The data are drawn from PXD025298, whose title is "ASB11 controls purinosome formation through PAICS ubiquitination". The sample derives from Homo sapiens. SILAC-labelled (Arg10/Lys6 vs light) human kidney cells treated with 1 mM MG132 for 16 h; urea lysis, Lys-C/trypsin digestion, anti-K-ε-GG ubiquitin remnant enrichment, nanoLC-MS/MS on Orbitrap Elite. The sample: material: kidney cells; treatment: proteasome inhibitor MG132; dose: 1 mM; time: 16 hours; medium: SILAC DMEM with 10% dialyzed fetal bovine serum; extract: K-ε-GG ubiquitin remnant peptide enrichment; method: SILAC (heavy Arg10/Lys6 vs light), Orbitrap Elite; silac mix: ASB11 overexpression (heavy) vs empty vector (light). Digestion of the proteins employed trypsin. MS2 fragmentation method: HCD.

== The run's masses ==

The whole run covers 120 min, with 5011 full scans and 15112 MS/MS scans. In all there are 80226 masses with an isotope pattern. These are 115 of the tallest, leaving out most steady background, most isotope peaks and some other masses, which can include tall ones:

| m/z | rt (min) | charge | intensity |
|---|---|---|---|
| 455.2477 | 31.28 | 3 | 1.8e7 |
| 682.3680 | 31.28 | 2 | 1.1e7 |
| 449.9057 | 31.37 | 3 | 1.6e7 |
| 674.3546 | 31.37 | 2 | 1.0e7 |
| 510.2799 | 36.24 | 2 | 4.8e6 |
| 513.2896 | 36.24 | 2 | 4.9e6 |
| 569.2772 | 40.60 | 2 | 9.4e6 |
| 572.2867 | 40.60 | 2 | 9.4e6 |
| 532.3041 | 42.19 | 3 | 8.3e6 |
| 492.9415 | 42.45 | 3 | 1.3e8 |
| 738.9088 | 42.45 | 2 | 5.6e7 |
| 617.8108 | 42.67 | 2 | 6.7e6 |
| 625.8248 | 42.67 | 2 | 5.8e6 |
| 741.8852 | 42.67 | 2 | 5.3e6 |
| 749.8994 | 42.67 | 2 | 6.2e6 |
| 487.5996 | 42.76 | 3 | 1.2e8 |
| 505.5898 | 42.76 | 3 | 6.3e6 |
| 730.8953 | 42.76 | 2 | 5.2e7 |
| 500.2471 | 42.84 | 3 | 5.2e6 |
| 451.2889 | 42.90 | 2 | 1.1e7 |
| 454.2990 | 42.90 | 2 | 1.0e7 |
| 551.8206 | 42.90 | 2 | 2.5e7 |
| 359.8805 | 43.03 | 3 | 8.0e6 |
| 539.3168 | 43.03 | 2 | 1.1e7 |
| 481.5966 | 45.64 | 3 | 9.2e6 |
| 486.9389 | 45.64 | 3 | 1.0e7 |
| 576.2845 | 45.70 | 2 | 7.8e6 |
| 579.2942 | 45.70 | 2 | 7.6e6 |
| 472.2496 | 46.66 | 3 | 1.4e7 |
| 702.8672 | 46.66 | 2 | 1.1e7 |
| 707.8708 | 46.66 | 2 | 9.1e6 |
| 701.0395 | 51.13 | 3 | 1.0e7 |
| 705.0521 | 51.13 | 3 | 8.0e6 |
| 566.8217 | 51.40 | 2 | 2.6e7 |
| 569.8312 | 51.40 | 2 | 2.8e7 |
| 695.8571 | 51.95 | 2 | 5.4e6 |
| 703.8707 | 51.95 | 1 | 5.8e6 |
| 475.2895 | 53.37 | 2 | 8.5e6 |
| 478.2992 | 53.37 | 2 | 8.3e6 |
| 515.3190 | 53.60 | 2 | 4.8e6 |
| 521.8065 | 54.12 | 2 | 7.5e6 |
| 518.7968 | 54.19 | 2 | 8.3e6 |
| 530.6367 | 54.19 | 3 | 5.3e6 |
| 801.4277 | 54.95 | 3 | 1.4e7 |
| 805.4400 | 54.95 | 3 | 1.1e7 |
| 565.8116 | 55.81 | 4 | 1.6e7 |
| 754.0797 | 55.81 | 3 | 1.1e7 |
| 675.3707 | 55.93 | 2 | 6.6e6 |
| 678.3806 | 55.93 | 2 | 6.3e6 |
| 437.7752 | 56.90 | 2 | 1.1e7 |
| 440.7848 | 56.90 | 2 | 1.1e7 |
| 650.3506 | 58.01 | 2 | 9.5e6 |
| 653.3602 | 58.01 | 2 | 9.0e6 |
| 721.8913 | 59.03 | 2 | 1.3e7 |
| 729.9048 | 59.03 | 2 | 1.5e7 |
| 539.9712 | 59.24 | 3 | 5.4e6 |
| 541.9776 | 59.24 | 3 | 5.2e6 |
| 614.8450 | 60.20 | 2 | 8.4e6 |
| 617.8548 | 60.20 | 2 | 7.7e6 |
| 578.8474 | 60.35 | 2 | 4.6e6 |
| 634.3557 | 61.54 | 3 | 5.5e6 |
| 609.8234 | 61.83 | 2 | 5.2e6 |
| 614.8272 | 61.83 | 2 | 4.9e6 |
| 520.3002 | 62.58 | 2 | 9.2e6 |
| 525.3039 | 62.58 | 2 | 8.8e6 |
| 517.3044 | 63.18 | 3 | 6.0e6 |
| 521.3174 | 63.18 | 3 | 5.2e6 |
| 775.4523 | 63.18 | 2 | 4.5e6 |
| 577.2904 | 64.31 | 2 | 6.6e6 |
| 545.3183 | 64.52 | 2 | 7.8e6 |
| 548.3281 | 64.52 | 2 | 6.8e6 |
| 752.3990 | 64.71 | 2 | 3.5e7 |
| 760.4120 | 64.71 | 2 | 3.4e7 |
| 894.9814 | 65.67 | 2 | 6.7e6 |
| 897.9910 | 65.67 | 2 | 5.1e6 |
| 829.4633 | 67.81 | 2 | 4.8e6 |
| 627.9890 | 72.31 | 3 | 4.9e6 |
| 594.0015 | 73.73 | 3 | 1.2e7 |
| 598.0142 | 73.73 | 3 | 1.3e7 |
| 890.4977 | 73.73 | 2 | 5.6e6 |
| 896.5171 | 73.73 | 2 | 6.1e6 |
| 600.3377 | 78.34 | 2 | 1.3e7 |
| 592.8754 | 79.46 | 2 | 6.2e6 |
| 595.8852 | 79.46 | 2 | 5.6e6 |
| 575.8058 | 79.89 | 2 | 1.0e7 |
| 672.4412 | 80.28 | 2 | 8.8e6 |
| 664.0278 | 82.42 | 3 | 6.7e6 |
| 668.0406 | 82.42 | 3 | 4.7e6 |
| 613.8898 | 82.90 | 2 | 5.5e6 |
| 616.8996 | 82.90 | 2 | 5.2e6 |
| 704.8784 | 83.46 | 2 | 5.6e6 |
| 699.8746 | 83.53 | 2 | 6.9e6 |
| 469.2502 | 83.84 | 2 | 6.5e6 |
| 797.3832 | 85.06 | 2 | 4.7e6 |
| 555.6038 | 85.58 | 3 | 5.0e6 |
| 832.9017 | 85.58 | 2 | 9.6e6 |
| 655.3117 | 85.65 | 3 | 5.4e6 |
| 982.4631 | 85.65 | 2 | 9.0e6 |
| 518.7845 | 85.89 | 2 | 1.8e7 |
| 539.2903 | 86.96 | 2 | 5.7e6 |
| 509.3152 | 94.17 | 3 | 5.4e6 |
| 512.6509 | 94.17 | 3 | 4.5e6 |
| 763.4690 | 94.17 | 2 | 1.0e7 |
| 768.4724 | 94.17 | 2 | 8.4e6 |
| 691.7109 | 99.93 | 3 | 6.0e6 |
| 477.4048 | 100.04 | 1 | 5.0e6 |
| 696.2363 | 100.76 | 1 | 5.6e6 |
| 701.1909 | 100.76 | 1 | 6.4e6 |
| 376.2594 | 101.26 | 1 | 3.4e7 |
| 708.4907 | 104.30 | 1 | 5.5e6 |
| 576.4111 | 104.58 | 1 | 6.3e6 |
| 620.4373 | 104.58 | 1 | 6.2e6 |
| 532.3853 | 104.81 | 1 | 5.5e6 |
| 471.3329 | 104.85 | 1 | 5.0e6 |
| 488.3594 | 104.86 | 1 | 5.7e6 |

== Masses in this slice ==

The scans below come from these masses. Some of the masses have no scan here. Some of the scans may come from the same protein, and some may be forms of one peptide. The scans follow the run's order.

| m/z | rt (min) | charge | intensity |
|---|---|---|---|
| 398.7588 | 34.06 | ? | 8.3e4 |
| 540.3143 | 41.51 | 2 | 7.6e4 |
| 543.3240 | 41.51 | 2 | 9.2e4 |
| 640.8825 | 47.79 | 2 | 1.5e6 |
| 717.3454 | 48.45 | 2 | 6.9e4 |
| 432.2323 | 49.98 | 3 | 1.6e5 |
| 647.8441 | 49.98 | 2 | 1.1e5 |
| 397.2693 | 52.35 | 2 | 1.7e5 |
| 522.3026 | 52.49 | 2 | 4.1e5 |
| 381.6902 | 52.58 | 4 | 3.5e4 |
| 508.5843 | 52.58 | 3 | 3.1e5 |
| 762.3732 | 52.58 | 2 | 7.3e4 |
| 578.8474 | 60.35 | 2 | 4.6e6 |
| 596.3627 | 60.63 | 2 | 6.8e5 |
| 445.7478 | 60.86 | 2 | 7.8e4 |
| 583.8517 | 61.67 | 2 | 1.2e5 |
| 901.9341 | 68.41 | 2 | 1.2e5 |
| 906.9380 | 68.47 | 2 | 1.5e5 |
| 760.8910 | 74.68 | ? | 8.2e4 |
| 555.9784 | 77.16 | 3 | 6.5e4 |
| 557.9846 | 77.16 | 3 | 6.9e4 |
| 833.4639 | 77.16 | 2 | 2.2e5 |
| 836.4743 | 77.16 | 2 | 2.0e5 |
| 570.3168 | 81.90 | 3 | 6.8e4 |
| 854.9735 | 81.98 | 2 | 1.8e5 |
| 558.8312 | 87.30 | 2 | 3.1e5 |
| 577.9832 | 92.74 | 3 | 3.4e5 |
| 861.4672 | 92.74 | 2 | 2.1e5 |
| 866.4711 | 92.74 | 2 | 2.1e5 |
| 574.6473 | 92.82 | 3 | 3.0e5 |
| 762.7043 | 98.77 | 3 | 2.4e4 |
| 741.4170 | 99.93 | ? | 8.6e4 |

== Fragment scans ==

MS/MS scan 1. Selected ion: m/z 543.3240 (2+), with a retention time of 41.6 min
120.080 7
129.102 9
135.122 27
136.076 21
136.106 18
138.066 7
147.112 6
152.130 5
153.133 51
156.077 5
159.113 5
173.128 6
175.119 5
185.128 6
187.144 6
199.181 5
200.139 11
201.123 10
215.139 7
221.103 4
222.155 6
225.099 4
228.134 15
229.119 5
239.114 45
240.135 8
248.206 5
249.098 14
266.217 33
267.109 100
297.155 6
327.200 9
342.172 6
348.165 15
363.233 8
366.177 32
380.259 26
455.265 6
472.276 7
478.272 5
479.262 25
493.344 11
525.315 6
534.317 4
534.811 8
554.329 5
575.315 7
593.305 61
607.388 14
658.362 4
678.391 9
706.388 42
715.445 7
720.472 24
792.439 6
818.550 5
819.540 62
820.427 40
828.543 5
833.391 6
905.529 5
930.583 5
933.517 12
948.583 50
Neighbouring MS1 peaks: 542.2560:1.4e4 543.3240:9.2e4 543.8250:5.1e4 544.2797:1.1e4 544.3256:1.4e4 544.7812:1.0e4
Ranked matches:
1. HEVININLK(+6) (confidence 99%)
Explained peaks: 153.133 (y1 +K(+6)), 266.217 (y2 +L), 380.259 (y3 +N), 493.344 (y4 +I), 607.388 (y5 +N), 720.472 (y6 +I), 819.540 (y7 +V), 948.583 (y8 +E), 267.109 (b2 +HE), 366.177 (b3 +V), 479.262 (b4 +I), 240.135 (b4 2+), 593.305 (b5 +N), 297.155 (b5 2+), 706.388 (b6 +I), 820.427 (b7 +N), 933.517 (b8 +L), 135.122 (y1-H2O), 136.106 (y1-NH3), 248.206 (y2-H2O), 363.233 (y3-NH3), 249.098 (b2-H2O), 348.165 (b3-H2O), 239.114 (a2), 678.391 (a6), 792.439 (a7), 905.529 (a8), 534.317 (prec-H2O 2+), 534.811 (prec-NH3 2+), 200.139 (int. IN-CO), 201.123 (int. EV-CO), 228.134 (int. IN), 229.119 (int. EV), 327.200 (int. VIN), 342.172 (int. NIN), 455.265 (int. ININ)

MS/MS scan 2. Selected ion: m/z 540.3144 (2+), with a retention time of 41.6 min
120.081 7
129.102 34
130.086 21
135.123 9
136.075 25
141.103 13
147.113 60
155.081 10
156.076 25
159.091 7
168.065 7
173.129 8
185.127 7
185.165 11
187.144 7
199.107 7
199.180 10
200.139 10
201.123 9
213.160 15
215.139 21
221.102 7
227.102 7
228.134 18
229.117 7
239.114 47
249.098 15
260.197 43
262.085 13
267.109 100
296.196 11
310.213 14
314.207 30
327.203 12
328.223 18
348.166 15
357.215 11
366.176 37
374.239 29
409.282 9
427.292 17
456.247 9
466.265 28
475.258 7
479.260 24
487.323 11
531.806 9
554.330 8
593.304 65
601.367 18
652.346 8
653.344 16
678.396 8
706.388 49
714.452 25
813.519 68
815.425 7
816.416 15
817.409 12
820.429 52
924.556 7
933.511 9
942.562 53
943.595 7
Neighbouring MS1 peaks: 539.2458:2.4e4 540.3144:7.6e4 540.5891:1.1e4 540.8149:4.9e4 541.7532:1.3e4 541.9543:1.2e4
Against scan 1, this peptide measures about 6.02 Da lighter. The peaks in common include scan 1's b2, b3, b4, b5, b6, b7 and b8. Moved by the same mass: scan 1's y1 to 147.113, y2 to 260.197, y3 to 374.239, y4 to 487.323, y5 to 601.367.
Ranked matches:
1. HEVININLK (confidence 99%)
Explained peaks: 147.113 (y1 +K), 260.197 (y2 +L), 374.239 (y3 +N), 487.323 (y4 +I), 601.367 (y5 +N), 714.452 (y6 +I), 813.519 (y7 +V), 942.562 (y8 +E), 267.109 (b2 +HE), 366.176 (b3 +V), 479.260 (b4 +I), 593.304 (b5 +N), 706.388 (b6 +I), 820.429 (b7 +N), 933.511 (b8 +L), 129.102 (y1-H2O), 130.086 (y1-NH3), 357.215 (y3-NH3), 924.556 (y8-H2O), 249.098 (b2-H2O), 348.166 (b3-H2O), 239.114 (a2), 678.396 (a6), 531.806 (prec-NH3 2+), 185.165 (int. VI-CO), 200.139 (int. IN-CO), 201.123 (int. EV-CO), 213.160 (int. VI), 228.134 (int. IN), 229.117 (int. EV), 327.203 (int. VIN), 456.247 (int. EVIN)

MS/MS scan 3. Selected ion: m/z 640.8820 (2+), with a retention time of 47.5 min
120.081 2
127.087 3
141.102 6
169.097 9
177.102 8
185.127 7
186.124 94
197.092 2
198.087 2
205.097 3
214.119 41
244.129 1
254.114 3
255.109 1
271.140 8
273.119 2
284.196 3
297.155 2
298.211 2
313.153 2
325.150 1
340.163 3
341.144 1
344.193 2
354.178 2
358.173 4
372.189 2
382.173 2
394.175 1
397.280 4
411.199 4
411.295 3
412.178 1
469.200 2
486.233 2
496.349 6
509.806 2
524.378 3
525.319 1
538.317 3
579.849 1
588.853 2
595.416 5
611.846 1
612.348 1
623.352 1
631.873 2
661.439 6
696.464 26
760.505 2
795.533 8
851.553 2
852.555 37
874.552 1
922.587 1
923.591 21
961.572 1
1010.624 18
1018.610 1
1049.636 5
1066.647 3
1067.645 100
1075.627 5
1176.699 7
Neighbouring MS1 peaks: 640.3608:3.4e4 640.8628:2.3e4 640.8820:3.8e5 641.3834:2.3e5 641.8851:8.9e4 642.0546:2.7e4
Ranked matches:
1. NVGSAGVTVVIVR(+10) (confidence 99%)
Explained peaks: 185.127 (y1 +R(+10)), 284.196 (y2 +V), 397.280 (y3 +I), 496.349 (y4 +V), 595.416 (y5 +V), 696.464 (y6 +T), 795.533 (y7 +V), 852.555 (y8 +G), 923.591 (y9 +A), 1010.624 (y10 +S), 1067.645 (y11 +G), 214.119 (b2 +NV), 271.140 (b3 +G), 358.173 (b4 +S), 486.233 (b6 +AG), 1049.636 (y11-H2O), 525.319 (y11-H2O 2+), 197.092 (b2-NH3), 254.114 (b3-NH3), 340.163 (b4-H2O), 341.144 (b4-NH3), 411.199 (b5-H2O), 412.178 (b5-NH3), 469.200 (b6-NH3), 186.124 (a2), 631.873 (prec-H2O 2+), 244.129 (int. VGS), 273.119 (int. GSAG), 411.295 (int. VVIV)

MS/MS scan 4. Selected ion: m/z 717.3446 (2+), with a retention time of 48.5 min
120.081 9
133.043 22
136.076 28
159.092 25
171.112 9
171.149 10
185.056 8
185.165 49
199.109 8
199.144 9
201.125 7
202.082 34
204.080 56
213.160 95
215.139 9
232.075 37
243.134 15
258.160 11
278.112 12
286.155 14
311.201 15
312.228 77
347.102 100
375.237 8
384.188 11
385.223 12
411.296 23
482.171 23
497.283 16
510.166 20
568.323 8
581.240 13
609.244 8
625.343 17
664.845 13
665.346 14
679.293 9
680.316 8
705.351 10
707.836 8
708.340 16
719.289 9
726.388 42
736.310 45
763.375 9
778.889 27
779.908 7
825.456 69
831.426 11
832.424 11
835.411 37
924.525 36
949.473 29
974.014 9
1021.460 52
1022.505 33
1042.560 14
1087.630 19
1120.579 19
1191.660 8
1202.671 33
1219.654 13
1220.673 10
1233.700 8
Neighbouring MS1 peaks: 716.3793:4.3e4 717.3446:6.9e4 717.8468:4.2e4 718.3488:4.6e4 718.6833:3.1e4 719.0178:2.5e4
Ranked matches:
1. C(cam)ADYVVTGAWSAK(+6) (confidence 99%)
Explained peaks: 311.201 (y3 +SAK(+6)), 497.283 (y4 +W), 568.323 (y5 +A), 625.343 (y6 +G), 726.388 (y7 +T), 825.456 (y8 +V), 924.525 (y9 +V), 232.075 (b2 +C(cam)A), 347.102 (b3 +D), 510.166 (b4 +Y), 133.043 (a1), 204.080 (a2), 482.171 (a4), 708.340 (prec-H2O 2+), 136.076 (immonium Y), 159.092 (immonium W)

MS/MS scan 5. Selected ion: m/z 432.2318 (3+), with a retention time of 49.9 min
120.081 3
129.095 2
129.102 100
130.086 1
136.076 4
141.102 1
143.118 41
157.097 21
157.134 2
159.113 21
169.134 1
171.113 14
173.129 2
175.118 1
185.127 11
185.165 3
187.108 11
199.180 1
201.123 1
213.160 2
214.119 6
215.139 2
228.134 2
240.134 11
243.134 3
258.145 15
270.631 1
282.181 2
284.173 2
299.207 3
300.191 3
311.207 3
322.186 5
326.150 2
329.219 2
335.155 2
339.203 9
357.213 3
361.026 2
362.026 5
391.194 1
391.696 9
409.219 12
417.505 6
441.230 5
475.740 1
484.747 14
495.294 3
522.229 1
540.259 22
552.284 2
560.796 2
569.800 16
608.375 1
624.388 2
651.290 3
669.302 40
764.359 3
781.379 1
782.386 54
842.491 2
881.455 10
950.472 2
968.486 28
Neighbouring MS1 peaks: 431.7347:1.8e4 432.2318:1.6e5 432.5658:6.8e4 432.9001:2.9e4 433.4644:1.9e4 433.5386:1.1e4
Ranked matches:
1. GVGISVLEMSHR(+10) (confidence 99%)
Explained peaks: 185.127 (y1 +R(+10)), 322.186 (y2 +H), 409.219 (y3 +S), 540.259 (y4 +M), 270.631 (y4 2+), 669.302 (y5 +E), 335.155 (y5 2+), 782.386 (y6 +L), 391.696 (y6 2+), 881.455 (y7 +V), 441.230 (y7 2+), 968.486 (y8 +S), 484.747 (y8 2+), 569.800 (y10 2+ +GI), 157.097 (b2 +GV), 214.119 (b3 +G), 651.290 (y5-H2O), 326.150 (y5-H2O 2+), 950.472 (y8-H2O), 475.740 (y8-H2O 2+), 560.796 (y10-H2O 2+), 495.294 (b6-H2O), 608.375 (b7-H2O), 129.102 (a2), 143.118 (int. GI-CO), 159.113 (int. SV-CO), 171.113 (int. GI), 173.129 (int. IS-CO), 185.165 (int. VL-CO), 187.108 (int. SV), 201.123 (int. IS), 213.160 (int. VL), 215.139 (int. LE-CO), 240.134 (int. GIS-H2O), 243.134 (int. LE), 258.145 (int. GIS), 282.181 (int. ISV-H2O), 300.191 (int. ISV), 357.213 (int. VGIS)

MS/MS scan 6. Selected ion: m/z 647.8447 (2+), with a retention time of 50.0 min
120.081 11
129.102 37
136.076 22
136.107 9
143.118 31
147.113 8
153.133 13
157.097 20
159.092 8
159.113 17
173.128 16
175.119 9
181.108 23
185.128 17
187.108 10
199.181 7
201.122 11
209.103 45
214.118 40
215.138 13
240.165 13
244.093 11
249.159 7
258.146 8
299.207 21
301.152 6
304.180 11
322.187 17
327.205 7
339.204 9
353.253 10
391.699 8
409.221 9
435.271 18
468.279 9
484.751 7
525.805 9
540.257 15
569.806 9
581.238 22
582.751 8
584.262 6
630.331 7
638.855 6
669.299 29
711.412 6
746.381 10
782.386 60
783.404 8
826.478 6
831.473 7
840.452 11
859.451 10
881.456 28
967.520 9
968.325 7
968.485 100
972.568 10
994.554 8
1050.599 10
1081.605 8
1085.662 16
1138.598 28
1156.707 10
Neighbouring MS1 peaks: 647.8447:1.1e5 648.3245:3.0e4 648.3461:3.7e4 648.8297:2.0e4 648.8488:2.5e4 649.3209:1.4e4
Same neutral mass as scan 5, in a different charge state and at about the same time. Shared peaks include scan 5's y4, y5, y6, y6 2+, y7, y8, y8 2+ and y10 2+.
Ranked matches:
1. GVGISVLEMSHR(+10) (confidence 99%)
Explained peaks: 185.128 (y1 +R(+10)), 322.187 (y2 +H), 409.221 (y3 +S), 540.257 (y4 +M), 669.299 (y5 +E), 782.386 (y6 +L), 391.699 (y6 2+), 881.456 (y7 +V), 968.485 (y8 +S), 484.751 (y8 2+), 1138.598 (y10 +GI), 569.806 (y10 2+), 157.097 (b2 +GV), 214.118 (b3 +G), 327.205 (b4 +I), 304.180 (y2-H2O), 129.102 (a2), 299.207 (a4), 638.855 (prec-H2O 2+), 159.113 (int. SV-CO), 173.128 (int. IS-CO), 187.108 (int. SV), 201.122 (int. IS), 258.146 (int. GIS)

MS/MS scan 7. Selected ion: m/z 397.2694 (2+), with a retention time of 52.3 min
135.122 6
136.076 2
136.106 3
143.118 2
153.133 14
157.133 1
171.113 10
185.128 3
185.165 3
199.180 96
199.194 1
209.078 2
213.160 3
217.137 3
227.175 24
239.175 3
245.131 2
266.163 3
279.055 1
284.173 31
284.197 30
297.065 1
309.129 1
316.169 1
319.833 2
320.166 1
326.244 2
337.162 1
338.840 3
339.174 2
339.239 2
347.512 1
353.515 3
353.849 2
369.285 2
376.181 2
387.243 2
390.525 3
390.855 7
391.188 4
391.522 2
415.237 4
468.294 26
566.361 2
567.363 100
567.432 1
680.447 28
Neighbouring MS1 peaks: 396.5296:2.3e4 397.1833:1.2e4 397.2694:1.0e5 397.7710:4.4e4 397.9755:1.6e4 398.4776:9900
Ranked matches:
1. LIVALMK(+6) (confidence 98%)
Explained peaks: 153.133 (y1 +K(+6)), 284.173 (y2 +M), 468.294 (y4 +AL), 567.363 (y5 +V), 680.447 (y6 +I), 227.175 (b2 +LI), 326.244 (b3 +V), 135.122 (y1-H2O), 136.106 (y1-NH3), 266.163 (y2-H2O), 199.180 (a2), 143.118 (int. VA-CO), 157.133 (int. AL-CO), 171.113 (int. VA), 185.128 (int. AL), 185.165 (int. IV-CO), 213.160 (int. IV), 217.137 (int. LM-CO), 245.131 (int. LM), 284.197 (int. IVA), 316.169 (int. ALM), 415.237 (int. VALM)

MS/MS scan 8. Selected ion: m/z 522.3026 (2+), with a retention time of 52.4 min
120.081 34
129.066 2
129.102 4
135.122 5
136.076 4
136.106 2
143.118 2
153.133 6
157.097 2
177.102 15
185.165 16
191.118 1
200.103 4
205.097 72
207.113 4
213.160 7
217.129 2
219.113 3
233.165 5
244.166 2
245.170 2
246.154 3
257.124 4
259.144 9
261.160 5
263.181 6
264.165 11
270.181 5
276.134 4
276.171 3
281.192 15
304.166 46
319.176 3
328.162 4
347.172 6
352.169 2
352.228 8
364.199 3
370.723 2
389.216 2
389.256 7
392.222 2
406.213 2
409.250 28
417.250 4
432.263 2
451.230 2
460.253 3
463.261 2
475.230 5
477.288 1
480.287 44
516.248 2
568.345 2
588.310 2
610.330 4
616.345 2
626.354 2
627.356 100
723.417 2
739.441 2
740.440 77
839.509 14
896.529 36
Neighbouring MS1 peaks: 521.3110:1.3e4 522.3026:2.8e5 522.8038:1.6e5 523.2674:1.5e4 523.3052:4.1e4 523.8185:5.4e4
Ranked matches:
1. FGVIFAGAQK(+6) (confidence 99%)
Explained peaks: 153.133 (y1 +K(+6)), 281.192 (y2 +Q), 352.228 (y3 +A), 409.250 (y4 +G), 480.287 (y5 +A), 627.356 (y6 +F), 740.440 (y7 +I), 370.723 (y7 2+), 839.509 (y8 +V), 896.529 (y9 +G), 205.097 (b2 +FG), 304.166 (b3 +V), 417.250 (b4 +I), 135.122 (y1-H2O), 136.106 (y1-NH3), 263.181 (y2-H2O), 264.165 (y2-NH3), 392.222 (y4-NH3), 463.261 (y5-NH3), 610.330 (y6-NH3), 723.417 (y7-NH3), 177.102 (a2), 276.171 (a3), 389.256 (a4), 129.066 (int. AG), 129.102 (int. GV-CO), 157.097 (int. GV), 185.165 (int. VI-CO), 191.118 (int. FA-CO), 200.103 (int. AQ), 213.160 (int. VI), 219.113 (int. FA), 233.165 (int. IF-CO), 257.124 (int. GAQ), 261.160 (int. IF), 270.181 (int. GVI), 276.134 (int. FAG), 328.162 (int. AGAQ), 347.172 (int. FAGA), 389.216 (int. IFAG), 120.081 (immonium F)

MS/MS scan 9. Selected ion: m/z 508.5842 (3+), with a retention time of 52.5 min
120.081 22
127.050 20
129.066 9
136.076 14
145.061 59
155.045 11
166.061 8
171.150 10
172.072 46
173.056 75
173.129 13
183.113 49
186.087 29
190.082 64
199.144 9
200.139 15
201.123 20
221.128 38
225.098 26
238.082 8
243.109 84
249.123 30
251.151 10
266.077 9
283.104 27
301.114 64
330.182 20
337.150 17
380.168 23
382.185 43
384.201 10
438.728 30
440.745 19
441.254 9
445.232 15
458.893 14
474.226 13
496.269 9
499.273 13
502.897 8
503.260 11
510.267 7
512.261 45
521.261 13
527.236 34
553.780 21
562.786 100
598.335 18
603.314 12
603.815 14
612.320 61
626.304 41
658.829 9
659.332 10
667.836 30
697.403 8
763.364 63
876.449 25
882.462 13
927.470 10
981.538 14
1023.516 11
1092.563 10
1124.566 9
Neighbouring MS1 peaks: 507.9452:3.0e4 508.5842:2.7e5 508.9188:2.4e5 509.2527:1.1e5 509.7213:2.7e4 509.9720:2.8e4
Ranked matches:
1. DGQVTFLHVFHHS (confidence 99%)
Explained peaks: 243.109 (y2 +HS), 380.168 (y3 +H), 527.236 (y4 +F), 626.304 (y5 +V), 763.364 (y6 +H), 382.185 (y6 2+), 876.449 (y7 +L), 438.728 (y7 2+), 1023.516 (y8 +F), 512.261 (y8 2+), 1124.566 (y9 +T), 562.786 (y9 2+), 612.320 (y10 2+ +V), 173.056 (b2 +DG), 301.114 (b3 +Q), 225.098 (y2-H2O), 503.260 (y8-H2O 2+), 553.780 (y9-H2O 2+), 603.314 (y10-H2O 2+), 667.836 (y11-NH3 2+), 155.045 (b2-H2O), 283.104 (b3-H2O), 145.061 (a2), 173.129 (int. VT-CO), 183.113 (int. VT-H2O), 186.087 (int. GQ), 201.123 (int. VT), 221.128 (int. TF-CO), 249.123 (int. TF), 251.151 (int. LH), 384.201 (int. HVF), 499.273 (int. TFLH), 521.261 (int. HVFH), 120.081 (immonium F), 603.815 (y10-H2O 2+ isotope)

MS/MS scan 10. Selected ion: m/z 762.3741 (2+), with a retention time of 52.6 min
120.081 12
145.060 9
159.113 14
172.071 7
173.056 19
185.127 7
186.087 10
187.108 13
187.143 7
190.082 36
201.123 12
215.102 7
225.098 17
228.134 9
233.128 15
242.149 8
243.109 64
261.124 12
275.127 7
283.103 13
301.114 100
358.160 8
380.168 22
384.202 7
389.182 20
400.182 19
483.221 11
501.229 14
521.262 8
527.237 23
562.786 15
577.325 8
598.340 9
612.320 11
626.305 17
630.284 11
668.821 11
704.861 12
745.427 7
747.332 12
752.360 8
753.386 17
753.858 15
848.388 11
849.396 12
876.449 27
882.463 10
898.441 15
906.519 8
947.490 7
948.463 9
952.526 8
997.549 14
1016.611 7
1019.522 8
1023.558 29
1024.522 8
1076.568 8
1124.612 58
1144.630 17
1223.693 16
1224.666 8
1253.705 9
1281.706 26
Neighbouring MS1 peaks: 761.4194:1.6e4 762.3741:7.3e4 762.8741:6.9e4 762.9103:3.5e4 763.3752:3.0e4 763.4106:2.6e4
The same neutral mass as scan 9, in a different charge state and at about the same time. Shared peaks include that scan's b3, y2, y3, y4, y5, y7, y9 2+ and y10 2+.
Ranked matches:
1. DGQVTFLHVFHHS (confidence 99%)
Explained peaks: 243.109 (y2 +HS), 380.168 (y3 +H), 527.237 (y4 +F), 626.305 (y5 +V), 876.449 (y7 +LH), 562.786 (y9 2+ +TF), 612.320 (y10 2+ +V), 704.861 (y12 2+ +GQ), 173.056 (b2 +DG), 301.114 (b3 +Q), 400.182 (b4 +V), 501.229 (b5 +T), 898.441 (b8 +FLH), 225.098 (y2-H2O), 283.103 (b3-H2O), 483.221 (b5-H2O), 630.284 (b6-H2O), 145.060 (a2), 753.858 (prec-NH3 2+), 186.087 (int. GQ), 201.123 (int. VT), 228.134 (int. QV), 275.127 (int. HH), 384.202 (int. HVF), 521.262 (int. HVFH), 120.081 (immonium F)

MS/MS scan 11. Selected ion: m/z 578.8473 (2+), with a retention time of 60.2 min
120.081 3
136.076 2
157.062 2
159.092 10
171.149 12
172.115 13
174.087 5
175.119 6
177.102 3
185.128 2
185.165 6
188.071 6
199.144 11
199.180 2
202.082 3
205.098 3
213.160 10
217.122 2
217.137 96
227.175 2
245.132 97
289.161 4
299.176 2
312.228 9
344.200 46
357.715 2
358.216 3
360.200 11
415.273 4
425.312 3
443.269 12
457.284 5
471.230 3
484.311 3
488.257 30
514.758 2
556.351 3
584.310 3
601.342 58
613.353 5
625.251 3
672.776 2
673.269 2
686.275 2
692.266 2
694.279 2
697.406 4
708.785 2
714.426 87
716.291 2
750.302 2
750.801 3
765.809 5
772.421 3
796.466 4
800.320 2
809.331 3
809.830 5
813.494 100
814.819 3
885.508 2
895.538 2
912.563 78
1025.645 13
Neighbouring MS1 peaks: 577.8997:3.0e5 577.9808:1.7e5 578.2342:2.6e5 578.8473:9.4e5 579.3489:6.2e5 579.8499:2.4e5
Ranked matches:
1. MLVVLLQANR (confidence 99%)
Explained peaks: 175.119 (y1 +R), 289.161 (y2 +N), 360.200 (y3 +A), 488.257 (y4 +Q), 601.342 (y5 +L), 714.426 (y6 +L), 357.715 (y6 2+), 813.494 (y7 +V), 912.563 (y8 +V), 1025.645 (y9 +L), 245.132 (b2 +ML), 344.200 (b3 +V), 443.269 (b4 +V), 556.351 (b5 +L), 471.230 (y4-NH3), 584.310 (y5-NH3), 697.406 (y6-NH3), 796.466 (y7-NH3), 895.538 (y8-NH3), 217.137 (a2), 415.273 (a4), 171.149 (int. VV-CO), 185.165 (int. LV-CO), 199.144 (int. VV), 199.180 (int. LL-CO), 213.160 (int. LV), 227.175 (int. LL), 312.228 (int. LVV), 425.312 (int. LVVL)

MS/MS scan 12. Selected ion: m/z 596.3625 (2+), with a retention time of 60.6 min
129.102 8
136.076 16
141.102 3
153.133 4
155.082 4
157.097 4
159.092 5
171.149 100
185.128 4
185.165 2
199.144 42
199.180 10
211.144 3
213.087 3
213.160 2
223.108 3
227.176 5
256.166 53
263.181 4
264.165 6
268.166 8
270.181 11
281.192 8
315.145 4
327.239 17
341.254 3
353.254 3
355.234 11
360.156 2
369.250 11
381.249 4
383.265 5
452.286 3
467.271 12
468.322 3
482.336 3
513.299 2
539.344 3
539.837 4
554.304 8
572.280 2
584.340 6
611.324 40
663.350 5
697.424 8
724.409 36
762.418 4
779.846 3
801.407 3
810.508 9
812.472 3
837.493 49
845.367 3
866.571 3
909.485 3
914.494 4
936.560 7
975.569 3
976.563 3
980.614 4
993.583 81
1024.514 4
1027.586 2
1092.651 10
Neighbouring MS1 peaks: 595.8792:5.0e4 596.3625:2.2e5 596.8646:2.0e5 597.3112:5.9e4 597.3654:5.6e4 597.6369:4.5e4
Ranked matches:
1. VVGVLLGSWQK(+6) (confidence 99%)
Explained peaks: 153.133 (y1 +K(+6)), 281.192 (y2 +Q), 467.271 (y3 +W), 554.304 (y4 +S), 611.324 (y5 +G), 724.409 (y6 +L), 837.493 (y7 +L), 936.560 (y8 +V), 993.583 (y9 +G), 1092.651 (y10 +V), 199.144 (b2 +VV), 256.166 (b3 +G), 355.234 (b4 +V), 468.322 (b5 +L), 263.181 (y2-H2O), 264.165 (y2-NH3), 975.569 (y9-H2O), 976.563 (y9-NH3), 171.149 (a2), 327.239 (a4), 129.102 (int. VG-CO), 157.097 (int. VG), 185.165 (int. VL-CO), 199.180 (int. LL-CO), 213.160 (int. VL), 227.176 (int. LL), 270.181 (int. GVL), 315.145 (int. WQ), 369.250 (int. VGVL), 383.265 (int. GVLL), 159.092 (immonium W)

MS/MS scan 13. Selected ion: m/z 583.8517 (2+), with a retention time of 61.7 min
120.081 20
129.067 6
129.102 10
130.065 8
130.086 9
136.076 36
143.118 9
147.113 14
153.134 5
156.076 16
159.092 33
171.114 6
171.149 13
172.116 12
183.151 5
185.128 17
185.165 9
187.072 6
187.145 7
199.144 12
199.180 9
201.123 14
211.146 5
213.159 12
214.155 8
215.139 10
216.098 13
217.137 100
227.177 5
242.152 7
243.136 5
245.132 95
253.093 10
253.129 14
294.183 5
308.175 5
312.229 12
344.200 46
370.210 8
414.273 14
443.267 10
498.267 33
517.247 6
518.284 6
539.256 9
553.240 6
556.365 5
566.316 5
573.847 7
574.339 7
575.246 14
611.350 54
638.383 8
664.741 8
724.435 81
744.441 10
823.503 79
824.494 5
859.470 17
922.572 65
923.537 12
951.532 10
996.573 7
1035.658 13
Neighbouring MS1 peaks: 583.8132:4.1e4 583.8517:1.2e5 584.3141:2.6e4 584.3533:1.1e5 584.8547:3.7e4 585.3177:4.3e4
Relative to scan 11, the neutral mass is about 10.01 Da heavier. The peaks in common include scan 11's b2, b3 and b4. Shifted by that mass: scan 11's y1 to 185.128, y3 to 370.210, y4 to 498.267, y5 to 611.350, y6 to 724.435.
Ranked matches:
1. MLVVLLQANR(+10) (confidence 99%)
Explained peaks: 185.128 (y1 +R(+10)), 370.210 (y3 +AN), 498.267 (y4 +Q), 611.350 (y5 +L), 724.435 (y6 +L), 823.503 (y7 +V), 922.572 (y8 +V), 1035.658 (y9 +L), 245.132 (b2 +ML), 344.200 (b3 +V), 443.267 (b4 +V), 217.137 (a2), 171.149 (int. VV-CO), 185.165 (int. LV-CO), 199.144 (int. VV), 199.180 (int. LL-CO), 213.159 (int. LV), 214.155 (int. LQ-CO), 227.177 (int. LL), 242.152 (int. LQ), 312.229 (int. LVV), 824.494 (y7 isotope)

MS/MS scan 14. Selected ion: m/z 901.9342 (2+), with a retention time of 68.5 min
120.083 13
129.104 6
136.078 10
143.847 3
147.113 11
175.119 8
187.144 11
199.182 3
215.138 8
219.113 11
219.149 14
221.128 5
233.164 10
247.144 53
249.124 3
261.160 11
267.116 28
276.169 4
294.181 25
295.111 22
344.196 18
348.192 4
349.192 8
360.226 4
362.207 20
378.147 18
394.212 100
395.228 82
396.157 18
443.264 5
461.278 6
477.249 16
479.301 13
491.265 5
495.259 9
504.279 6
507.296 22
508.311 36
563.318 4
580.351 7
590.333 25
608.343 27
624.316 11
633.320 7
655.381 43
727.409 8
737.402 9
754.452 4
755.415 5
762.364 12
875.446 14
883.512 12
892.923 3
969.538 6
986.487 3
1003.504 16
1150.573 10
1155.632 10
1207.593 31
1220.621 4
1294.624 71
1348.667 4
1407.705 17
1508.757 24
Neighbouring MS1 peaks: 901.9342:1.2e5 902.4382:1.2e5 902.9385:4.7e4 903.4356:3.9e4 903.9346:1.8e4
Ranked matches:
1. YMTISGFQIEETIDR (confidence 99%)
Explained peaks: 175.119 (y1 +R), 504.279 (y4 +TID), 633.320 (y5 +E), 762.364 (y6 +E), 875.446 (y7 +I), 1003.504 (y8 +Q), 1150.573 (y9 +F), 1207.593 (y10 +G), 1294.624 (y11 +S), 1407.705 (y12 +I), 1508.757 (y13 +T), 295.111 (b2 +YM), 396.157 (b3 +T), 378.147 (b3-H2O), 267.116 (a2), 892.923 (prec-H2O 2+), 120.083 (immonium F), 136.078 (immonium Y)

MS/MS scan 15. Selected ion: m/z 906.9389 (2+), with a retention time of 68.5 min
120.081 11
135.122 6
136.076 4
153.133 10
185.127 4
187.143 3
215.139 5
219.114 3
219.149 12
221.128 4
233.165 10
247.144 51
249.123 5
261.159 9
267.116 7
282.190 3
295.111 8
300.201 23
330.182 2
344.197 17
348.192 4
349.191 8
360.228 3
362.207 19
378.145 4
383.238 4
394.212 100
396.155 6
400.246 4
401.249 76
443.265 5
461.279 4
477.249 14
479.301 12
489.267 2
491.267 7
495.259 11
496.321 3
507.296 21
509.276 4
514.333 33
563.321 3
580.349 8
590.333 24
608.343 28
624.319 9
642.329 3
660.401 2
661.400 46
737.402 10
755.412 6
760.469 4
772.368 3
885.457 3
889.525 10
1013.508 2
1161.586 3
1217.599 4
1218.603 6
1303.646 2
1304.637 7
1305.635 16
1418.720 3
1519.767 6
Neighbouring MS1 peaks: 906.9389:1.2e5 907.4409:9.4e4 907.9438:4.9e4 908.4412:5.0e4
Relative to scan 14, this peptide measures about 10.01 Da heavier. Shared peaks include that scan's b2 and b3. Shifted by that mass: scan 14's y1 to 185.127, y6 to 772.368, y7 to 885.457, y8 to 1013.508, y10 to 1217.599.
Ranked matches:
1. YMTISGFQIEETIDR(+10) (confidence 90%)
Explained peaks: 185.127 (y1 +R(+10)), 772.368 (y6), 885.457 (y7 +I), 1013.508 (y8 +Q), 1217.599 (y10 +GF), 1304.637 (y11 +S), 295.111 (b2 +YM), 396.155 (b3 +T), 378.145 (b3-H2O), 267.116 (a2), 120.081 (immonium F), 136.076 (immonium Y)

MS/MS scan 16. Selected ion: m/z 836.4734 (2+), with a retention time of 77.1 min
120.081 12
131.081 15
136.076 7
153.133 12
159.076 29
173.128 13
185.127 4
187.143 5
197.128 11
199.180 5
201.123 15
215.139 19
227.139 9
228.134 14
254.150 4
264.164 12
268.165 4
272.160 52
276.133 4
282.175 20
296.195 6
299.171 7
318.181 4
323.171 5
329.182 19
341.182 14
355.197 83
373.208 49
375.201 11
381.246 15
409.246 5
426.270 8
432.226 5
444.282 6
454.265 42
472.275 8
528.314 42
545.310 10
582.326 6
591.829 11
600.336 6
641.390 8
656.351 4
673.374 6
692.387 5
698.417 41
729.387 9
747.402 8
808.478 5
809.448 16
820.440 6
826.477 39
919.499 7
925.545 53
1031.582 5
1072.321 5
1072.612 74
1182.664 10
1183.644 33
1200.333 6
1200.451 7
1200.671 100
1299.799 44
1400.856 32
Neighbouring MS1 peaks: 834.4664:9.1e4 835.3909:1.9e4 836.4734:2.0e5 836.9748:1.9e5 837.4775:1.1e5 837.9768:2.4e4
Ranked matches:
1. SALTVQFVQGIFVEK(+6) (confidence 99%)
Explained peaks: 153.133 (y1 +K(+6)), 282.175 (y2 +E), 381.246 (y3 +V), 528.314 (y4 +F), 641.390 (y5 +I), 698.417 (y6 +G), 826.477 (y7 +Q), 925.545 (y8 +V), 1072.612 (y9 +F), 1200.671 (y10 +Q), 159.076 (b2 +SA), 272.160 (b3 +L), 373.208 (b4 +T), 472.275 (b5 +V), 600.336 (b6 +Q), 747.402 (b7 +F), 264.164 (y2-H2O), 809.448 (y7-NH3), 1182.664 (y10-H2O), 1183.644 (y10-NH3), 591.829 (y10-H2O 2+), 692.387 (y12-NH3 2+), 254.150 (b3-H2O), 355.197 (b4-H2O), 454.265 (b5-H2O), 582.326 (b6-H2O), 729.387 (b7-H2O), 131.081 (a2), 444.282 (a5), 173.128 (int. TV-CO), 185.127 (int. AL), 187.143 (int. LT-CO), 197.128 (int. LT-H2O), 201.123 (int. TV), 215.139 (int. LT), 228.134 (int. VQ), 276.133 (int. QF), 299.171 (int. QGI), 318.181 (int. GIF), 329.182 (int. TVQ), 375.201 (int. VQF), 432.226 (int. FVQG), 120.081 (immonium F)

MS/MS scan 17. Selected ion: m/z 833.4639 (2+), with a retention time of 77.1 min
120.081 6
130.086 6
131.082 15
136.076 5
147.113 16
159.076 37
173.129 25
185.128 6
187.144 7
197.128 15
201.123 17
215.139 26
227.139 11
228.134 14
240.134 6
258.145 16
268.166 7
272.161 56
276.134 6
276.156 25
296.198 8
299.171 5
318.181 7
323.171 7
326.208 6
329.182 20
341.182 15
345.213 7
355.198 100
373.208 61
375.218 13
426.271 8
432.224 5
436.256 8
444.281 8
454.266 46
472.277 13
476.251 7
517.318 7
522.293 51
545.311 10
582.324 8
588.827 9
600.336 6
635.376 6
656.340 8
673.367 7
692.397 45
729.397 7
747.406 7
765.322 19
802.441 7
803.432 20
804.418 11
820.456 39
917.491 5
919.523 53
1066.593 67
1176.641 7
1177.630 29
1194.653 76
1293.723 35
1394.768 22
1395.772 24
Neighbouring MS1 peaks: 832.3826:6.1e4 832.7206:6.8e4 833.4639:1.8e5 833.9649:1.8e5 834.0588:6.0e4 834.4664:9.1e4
Relative to scan 16, the neutral mass is about 6.02 Da lighter. Shared peaks include scan 16's b2, b3, b4, b5, b6 and b7. Moved by the same mass: that scan's y1 to 147.113, y2 to 276.156, y4 to 522.293, y5 to 635.376, y6 to 692.397.
Ranked matches:
1. SALTVQFVQGIFVEK (confidence 99%)
Explained peaks: 147.113 (y1 +K), 276.156 (y2 +E), 522.293 (y4 +FV), 635.376 (y5 +I), 692.397 (y6 +G), 820.456 (y7 +Q), 919.523 (y8 +V), 1066.593 (y9 +F), 1194.653 (y10 +Q), 1293.723 (y11 +V), 1394.768 (y12 +T), 159.076 (b2 +SA), 272.161 (b3 +L), 373.208 (b4 +T), 472.277 (b5 +V), 600.336 (b6 +Q), 747.406 (b7 +F), 130.086 (y1-NH3), 258.145 (y2-H2O), 802.441 (y7-H2O), 803.432 (y7-NH3), 1176.641 (y10-H2O), 1177.630 (y10-NH3), 588.827 (y10-H2O 2+), 355.198 (b4-H2O), 454.266 (b5-H2O), 582.324 (b6-H2O), 729.397 (b7-H2O), 131.082 (a2), 345.213 (a4), 444.281 (a5), 173.129 (int. TV-CO), 185.128 (int. AL), 187.144 (int. LT-CO), 197.128 (int. LT-H2O), 201.123 (int. TV), 215.139 (int. LT), 228.134 (int. VQ), 276.134 (int. QF), 299.171 (int. QGI), 318.181 (int. GIF), 329.182 (int. TVQ), 432.224 (int. FVQG), 476.251 (int. TVQF), 120.081 (immonium F), 1395.772 (y12 isotope)

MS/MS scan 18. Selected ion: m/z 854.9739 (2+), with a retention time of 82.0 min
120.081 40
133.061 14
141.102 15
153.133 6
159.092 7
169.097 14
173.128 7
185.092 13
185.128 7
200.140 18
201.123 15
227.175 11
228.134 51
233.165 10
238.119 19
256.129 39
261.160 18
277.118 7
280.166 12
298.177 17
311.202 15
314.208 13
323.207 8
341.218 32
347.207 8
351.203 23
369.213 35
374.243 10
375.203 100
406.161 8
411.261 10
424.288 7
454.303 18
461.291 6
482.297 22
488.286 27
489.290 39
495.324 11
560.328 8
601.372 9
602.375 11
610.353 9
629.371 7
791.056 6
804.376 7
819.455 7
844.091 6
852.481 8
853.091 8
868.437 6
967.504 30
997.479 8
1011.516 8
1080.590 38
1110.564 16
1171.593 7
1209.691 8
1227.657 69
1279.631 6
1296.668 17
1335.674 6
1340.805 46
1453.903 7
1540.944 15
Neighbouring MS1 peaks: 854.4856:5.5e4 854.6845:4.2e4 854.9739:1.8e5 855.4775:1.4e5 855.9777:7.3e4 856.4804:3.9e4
Ranked matches:
1. APSIIFIDELDAIGTK(+6) (confidence 99%)
Explained peaks: 153.133 (y1 +K(+6)), 311.202 (y3 +GT), 424.288 (y4 +I), 495.324 (y5 +A), 610.353 (y6 +D), 852.481 (y8 +EL), 967.504 (y9 +D), 1080.590 (y10 +I), 1227.657 (y11 +F), 819.455 (y15 2+), 169.097 (b2 +AP), 256.129 (b3 +S), 369.213 (b4 +I), 482.297 (b5 +I), 629.371 (b6 +F), 238.119 (b3-H2O), 351.203 (b4-H2O), 141.102 (a2), 228.134 (a3), 341.218 (a4), 454.303 (a5), 601.372 (a6), 173.128 (int. SI-CO), 185.092 (int. PS), 185.128 (int. AI), 201.123 (int. SI), 227.175 (int. II), 233.165 (int. IF-CO), 261.160 (int. IF), 280.166 (int. PSI-H2O), 298.177 (int. PSI), 314.208 (int. SII), 374.243 (int. IIF), 411.261 (int. PSII), 120.081 (immonium F)

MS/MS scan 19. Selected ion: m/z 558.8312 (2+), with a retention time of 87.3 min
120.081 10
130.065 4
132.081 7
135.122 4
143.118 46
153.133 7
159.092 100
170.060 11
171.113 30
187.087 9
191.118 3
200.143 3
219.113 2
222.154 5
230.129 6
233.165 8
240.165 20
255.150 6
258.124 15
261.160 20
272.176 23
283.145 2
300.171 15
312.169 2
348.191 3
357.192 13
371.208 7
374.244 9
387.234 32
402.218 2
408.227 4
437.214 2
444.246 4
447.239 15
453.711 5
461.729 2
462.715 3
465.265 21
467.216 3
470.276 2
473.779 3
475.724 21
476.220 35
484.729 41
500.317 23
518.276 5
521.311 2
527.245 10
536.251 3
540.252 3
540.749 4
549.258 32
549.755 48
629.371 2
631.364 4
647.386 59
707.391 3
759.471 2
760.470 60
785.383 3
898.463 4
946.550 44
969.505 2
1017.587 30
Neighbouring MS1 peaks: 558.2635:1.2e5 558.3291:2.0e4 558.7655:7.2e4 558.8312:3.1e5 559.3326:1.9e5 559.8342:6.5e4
Ranked matches:
1. VAWLFLFSK(+6) (confidence 99%)
Explained peaks: 153.133 (y1 +K(+6)), 240.165 (y2 +S), 387.234 (y3 +F), 500.317 (y4 +L), 647.386 (y5 +F), 760.470 (y6 +L), 946.550 (y7 +W), 473.779 (y7 2+), 1017.587 (y8 +A), 171.113 (b2 +VA), 357.192 (b3 +W), 470.276 (b4 +L), 135.122 (y1-H2O), 222.154 (y2-H2O), 629.371 (y5-H2O), 465.265 (y7-NH3 2+), 143.118 (a2), 230.129 (int. AW-CO), 233.165 (int. LF-CO), 258.124 (int. AW), 261.160 (int. LF), 272.176 (int. WL-CO), 300.171 (int. WL), 348.191 (int. LFS), 371.208 (int. AWL), 374.244 (int. LFL), 408.227 (int. FLF), 447.239 (int. WLF), 518.276 (int. AWLF), 521.311 (int. LFLF), 120.081 (immonium F), 159.092 (immonium W)

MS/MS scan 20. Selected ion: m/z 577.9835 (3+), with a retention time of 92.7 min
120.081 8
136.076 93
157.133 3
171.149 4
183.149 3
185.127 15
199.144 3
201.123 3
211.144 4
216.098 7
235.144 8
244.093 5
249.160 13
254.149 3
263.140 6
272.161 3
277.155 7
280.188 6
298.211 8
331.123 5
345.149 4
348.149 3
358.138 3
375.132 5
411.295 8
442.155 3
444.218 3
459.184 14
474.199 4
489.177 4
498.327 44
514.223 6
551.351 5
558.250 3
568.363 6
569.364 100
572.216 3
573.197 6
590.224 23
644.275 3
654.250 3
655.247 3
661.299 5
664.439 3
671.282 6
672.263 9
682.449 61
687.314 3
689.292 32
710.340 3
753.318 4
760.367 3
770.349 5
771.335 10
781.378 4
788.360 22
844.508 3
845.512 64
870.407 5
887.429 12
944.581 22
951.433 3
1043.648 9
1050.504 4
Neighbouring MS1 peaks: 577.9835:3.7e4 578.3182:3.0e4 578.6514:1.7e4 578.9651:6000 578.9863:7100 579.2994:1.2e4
Ranked matches:
1. TNDQMVVVYLASLIR(+10) (confidence 99%)
Explained peaks: 185.127 (y1 +R(+10)), 298.211 (y2 +I), 411.295 (y3 +L), 498.327 (y4 +S), 569.364 (y5 +A), 682.449 (y6 +L), 845.512 (y7 +Y), 944.581 (y8 +V), 1043.648 (y9 +V), 216.098 (b2 +TN), 331.123 (b3 +D), 459.184 (b4 +Q), 590.224 (b5 +M), 689.292 (b6 +V), 788.360 (b7 +V), 887.429 (b8 +V), 551.351 (y5-H2O), 664.439 (y6-H2O), 442.155 (b4-NH3), 572.216 (b5-H2O), 573.197 (b5-NH3), 671.282 (b6-H2O), 672.263 (b6-NH3), 770.349 (b7-H2O), 771.335 (b7-NH3), 870.407 (b8-NH3), 661.299 (a6), 760.367 (a7), 171.149 (int. VV-CO), 199.144 (int. VV), 201.123 (int. SL), 235.144 (int. VY-CO), 244.093 (int. DQ), 249.160 (int. YL-CO), 254.149 (int. LAS-H2O), 263.140 (int. VY), 272.161 (int. LAS), 277.155 (int. YL), 358.138 (int. NDQ), 375.132 (int. DQM), 474.199 (int. DQMV), 489.177 (int. NDQM), 136.076 (immonium Y)

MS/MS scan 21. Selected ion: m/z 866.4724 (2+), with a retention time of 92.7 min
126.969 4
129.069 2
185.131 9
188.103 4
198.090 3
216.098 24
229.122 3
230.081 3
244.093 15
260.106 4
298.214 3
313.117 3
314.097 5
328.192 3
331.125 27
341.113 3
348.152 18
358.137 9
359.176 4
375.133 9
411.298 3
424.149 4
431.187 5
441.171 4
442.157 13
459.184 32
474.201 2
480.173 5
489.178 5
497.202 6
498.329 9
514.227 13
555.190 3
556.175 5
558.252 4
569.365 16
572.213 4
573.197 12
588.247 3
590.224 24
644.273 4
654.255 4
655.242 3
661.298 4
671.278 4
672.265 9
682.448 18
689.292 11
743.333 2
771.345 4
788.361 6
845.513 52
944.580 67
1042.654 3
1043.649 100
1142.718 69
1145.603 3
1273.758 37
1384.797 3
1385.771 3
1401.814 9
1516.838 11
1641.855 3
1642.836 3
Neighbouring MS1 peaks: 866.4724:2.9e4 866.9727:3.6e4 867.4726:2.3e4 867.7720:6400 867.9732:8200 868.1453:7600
The same neutral mass as scan 20, at another charge and at about the same time. Shared peaks include scan 20's y2, y3, y4, y5, y6, y7, y8 and y9.
Ranked matches:
1. TNDQMVVVYLASLIR(+10) (confidence 99%)
Explained peaks: 298.214 (y2 +IR(+10)), 411.298 (y3 +L), 498.329 (y4 +S), 569.365 (y5 +A), 682.448 (y6 +L), 845.513 (y7 +Y), 944.580 (y8 +V), 1043.649 (y9 +V), 1142.718 (y10 +V), 1273.758 (y11 +M), 1401.814 (y12 +Q), 1516.838 (y13 +D), 216.098 (b2 +TN), 331.125 (b3 +D), 459.184 (b4 +Q), 590.224 (b5 +M), 689.292 (b6 +V), 788.361 (b7 +V), 1384.797 (y12-NH3), 198.090 (b2-H2O), 313.117 (b3-H2O), 314.097 (b3-NH3), 441.171 (b4-H2O), 442.157 (b4-NH3), 572.213 (b5-H2O), 573.197 (b5-NH3), 671.278 (b6-H2O), 672.265 (b6-NH3), 188.103 (a2), 431.187 (a4), 661.298 (a6), 185.131 (int. LA), 230.081 (int. ND), 244.093 (int. DQ), 260.106 (int. QM), 358.137 (int. NDQ), 359.176 (int. QMV), 375.133 (int. DQM), 474.201 (int. DQMV), 489.178 (int. NDQM)

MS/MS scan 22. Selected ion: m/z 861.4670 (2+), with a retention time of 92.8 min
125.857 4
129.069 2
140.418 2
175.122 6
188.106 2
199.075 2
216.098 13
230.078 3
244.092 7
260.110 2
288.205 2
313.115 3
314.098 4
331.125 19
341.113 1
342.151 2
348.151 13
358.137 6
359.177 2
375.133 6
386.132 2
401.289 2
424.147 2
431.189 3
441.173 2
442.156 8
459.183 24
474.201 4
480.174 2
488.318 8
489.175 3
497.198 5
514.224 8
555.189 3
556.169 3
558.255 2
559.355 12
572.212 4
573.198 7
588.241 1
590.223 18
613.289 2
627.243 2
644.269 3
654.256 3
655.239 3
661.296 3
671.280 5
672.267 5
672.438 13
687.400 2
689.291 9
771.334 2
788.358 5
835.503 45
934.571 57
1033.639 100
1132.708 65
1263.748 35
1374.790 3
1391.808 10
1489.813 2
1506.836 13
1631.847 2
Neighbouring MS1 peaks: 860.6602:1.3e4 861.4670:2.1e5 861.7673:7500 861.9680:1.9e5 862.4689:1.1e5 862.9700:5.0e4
Relative to scan 20, this peptide measures about 10.01 Da lighter. The peaks in common include that scan's b2, b3, b4, b5, b6 and b7. Shifted by that mass: scan 20's y2 to 288.205, y3 to 401.289, y4 to 488.318, y5 to 559.355, y6 to 672.438.
Ranked matches:
1. TNDQMVVVYLASLIR (confidence 99%)
Explained peaks: 288.205 (y2 +IR), 401.289 (y3 +L), 488.318 (y4 +S), 559.355 (y5 +A), 672.438 (y6 +L), 835.503 (y7 +Y), 934.571 (y8 +V), 1033.639 (y9 +V), 1132.708 (y10 +V), 1263.748 (y11 +M), 1391.808 (y12 +Q), 1506.836 (y13 +D), 216.098 (b2 +TN), 331.125 (b3 +D), 459.183 (b4 +Q), 590.223 (b5 +M), 689.291 (b6 +V), 788.358 (b7 +V), 1374.790 (y12-NH3), 687.400 (y12-H2O 2+), 1489.813 (y13-NH3), 313.115 (b3-H2O), 314.098 (b3-NH3), 441.173 (b4-H2O), 442.156 (b4-NH3), 572.212 (b5-H2O), 573.198 (b5-NH3), 671.280 (b6-H2O), 672.267 (b6-NH3), 771.334 (b7-NH3), 431.189 (a4), 661.296 (a6), 230.078 (int. ND), 244.092 (int. DQ), 260.110 (int. QM), 358.137 (int. NDQ), 359.177 (int. QMV), 375.133 (int. DQM), 474.201 (int. DQMV), 489.175 (int. NDQM)

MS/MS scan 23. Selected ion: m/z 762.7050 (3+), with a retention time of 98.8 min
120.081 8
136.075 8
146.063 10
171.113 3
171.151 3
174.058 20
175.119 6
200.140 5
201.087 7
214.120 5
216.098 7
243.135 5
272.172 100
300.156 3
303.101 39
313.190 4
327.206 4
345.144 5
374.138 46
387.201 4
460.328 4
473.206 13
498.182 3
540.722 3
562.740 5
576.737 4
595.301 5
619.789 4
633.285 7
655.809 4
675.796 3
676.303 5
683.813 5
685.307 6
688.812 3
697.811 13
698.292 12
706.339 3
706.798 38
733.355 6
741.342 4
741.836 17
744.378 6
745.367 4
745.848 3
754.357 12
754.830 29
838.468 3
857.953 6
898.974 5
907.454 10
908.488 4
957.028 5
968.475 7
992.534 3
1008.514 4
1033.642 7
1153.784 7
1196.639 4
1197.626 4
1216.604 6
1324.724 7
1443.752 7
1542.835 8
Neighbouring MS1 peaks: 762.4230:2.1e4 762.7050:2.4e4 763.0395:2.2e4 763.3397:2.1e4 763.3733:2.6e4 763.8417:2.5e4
Ranked matches:
1. (ac)-MEAVVNLYQEVMK(gg)HADPR (confidence 99%)
Explained peaks: 175.119 (y1 +R), 272.172 (y2 +P), 387.201 (y3 +D), 595.301 (y5 +HA), 968.475 (y7 +MK(gg)), 907.454 (y14 2+), 174.058 (b1 +(ac)-M), 303.101 (b2 +E), 374.138 (b3 +A), 473.206 (b4 +V), 146.063 (a1), 171.113 (int. AV), 201.087 (int. EA), 214.120 (int. VN), 300.156 (int. EAV), 313.190 (int. VVN), 327.206 (int. VNL), 136.075 (immonium Y)

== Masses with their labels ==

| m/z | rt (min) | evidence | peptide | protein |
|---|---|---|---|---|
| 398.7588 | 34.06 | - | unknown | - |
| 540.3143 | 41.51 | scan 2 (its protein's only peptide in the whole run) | HEVININLK | GSTO1 (rests on one peptide) |
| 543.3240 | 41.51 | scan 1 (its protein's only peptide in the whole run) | HEVININLK(+6) | GSTO1 (rests on one peptide) |
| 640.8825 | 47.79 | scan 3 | NVGSAGVTVVIVR(+10) | PSAT1 |
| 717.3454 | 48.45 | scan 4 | C(cam)ADYVVTGAWSAK(+6) | PSAT1 |
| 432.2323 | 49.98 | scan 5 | GVGISVLEMSHR(+10) | PSAT1 |
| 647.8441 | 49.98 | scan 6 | GVGISVLEMSHR(+10) | PSAT1 |
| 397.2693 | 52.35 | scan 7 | LIVALMK(+6) | ANXA5 (or a close relative) |
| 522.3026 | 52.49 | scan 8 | FGVIFAGAQK(+6) | PSAT1 |
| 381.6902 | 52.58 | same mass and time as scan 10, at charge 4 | DGQVTFLHVFHHS | ELOVL1 |
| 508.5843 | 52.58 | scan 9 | DGQVTFLHVFHHS | ELOVL1 |
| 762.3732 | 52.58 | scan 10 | DGQVTFLHVFHHS | ELOVL1 |
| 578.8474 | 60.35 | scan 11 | MLVVLLQANR | ANXA5 |
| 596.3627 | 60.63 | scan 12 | VVGVLLGSWQK(+6) | PSMD7 |
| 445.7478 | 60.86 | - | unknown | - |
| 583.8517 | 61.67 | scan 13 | MLVVLLQANR(+10) | ANXA5 |
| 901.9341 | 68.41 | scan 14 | YMTISGFQIEETIDR | ANXA5 |
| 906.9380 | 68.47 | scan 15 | YMTISGFQIEETIDR(+10) | ANXA5 |
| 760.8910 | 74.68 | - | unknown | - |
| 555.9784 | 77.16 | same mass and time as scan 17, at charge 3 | SALTVQFVQGIFVEK | RAP1A (or a close relative) |
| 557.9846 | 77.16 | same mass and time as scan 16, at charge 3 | SALTVQFVQGIFVEK(+6) | RAP1A (or a close relative) |
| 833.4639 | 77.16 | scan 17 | SALTVQFVQGIFVEK | RAP1A (or a close relative) |
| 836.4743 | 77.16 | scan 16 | SALTVQFVQGIFVEK(+6) | RAP1A (or a close relative) |
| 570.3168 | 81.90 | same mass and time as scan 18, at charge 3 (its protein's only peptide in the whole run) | APSIIFIDELDAIGTK(+6) | PSMC3 (rests on one peptide) |
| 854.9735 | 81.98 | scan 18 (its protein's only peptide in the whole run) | APSIIFIDELDAIGTK(+6) | PSMC3 (rests on one peptide) |
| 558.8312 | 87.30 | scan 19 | VAWLFLFSK(+6) | ELOVL1 |
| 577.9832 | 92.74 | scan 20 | TNDQMVVVYLASLIR(+10) | PSMD7 |
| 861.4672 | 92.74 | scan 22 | TNDQMVVVYLASLIR | PSMD7 |
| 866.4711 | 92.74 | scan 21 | TNDQMVVVYLASLIR(+10) | PSMD7 |
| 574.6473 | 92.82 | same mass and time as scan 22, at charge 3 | TNDQMVVVYLASLIR | PSMD7 |
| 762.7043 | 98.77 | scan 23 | (ac)-MEAVVNLYQEVMK(gg)HADPR | ELOVL1 |
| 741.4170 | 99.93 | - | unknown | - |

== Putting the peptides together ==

- Scans 3, 4, 5, 6 and 8: 4 peptides of Phosphoserine aminotransferase (PSAT1, Q9Y617). These scans cover residues 34-45, 98-110 and 191-213 of its 370 residues.
- Scans 7, 11, 13, 14 and 15: 3 peptides of Annexin A5 (ANXA5, P08758). These scans cover residues 80-86, 152-161 and 213-227 of its 320 residues. 1 of the peptides could also come from a close relative.
- Scans 9, 10, 19 and 23: 3 peptides of Very long chain fatty acid elongase 1 (ELOVL1, Q9BW60). These scans cover residues 1-18, 110-118 and 134-146 of its 279 residues.
- Scans 12, 20, 21 and 22: 2 peptides of 26S proteasome non-ATPase regulatory subunit 7 (PSMD7, P51665). These scans cover residues 35-45 and 253-267 of its 324 residues.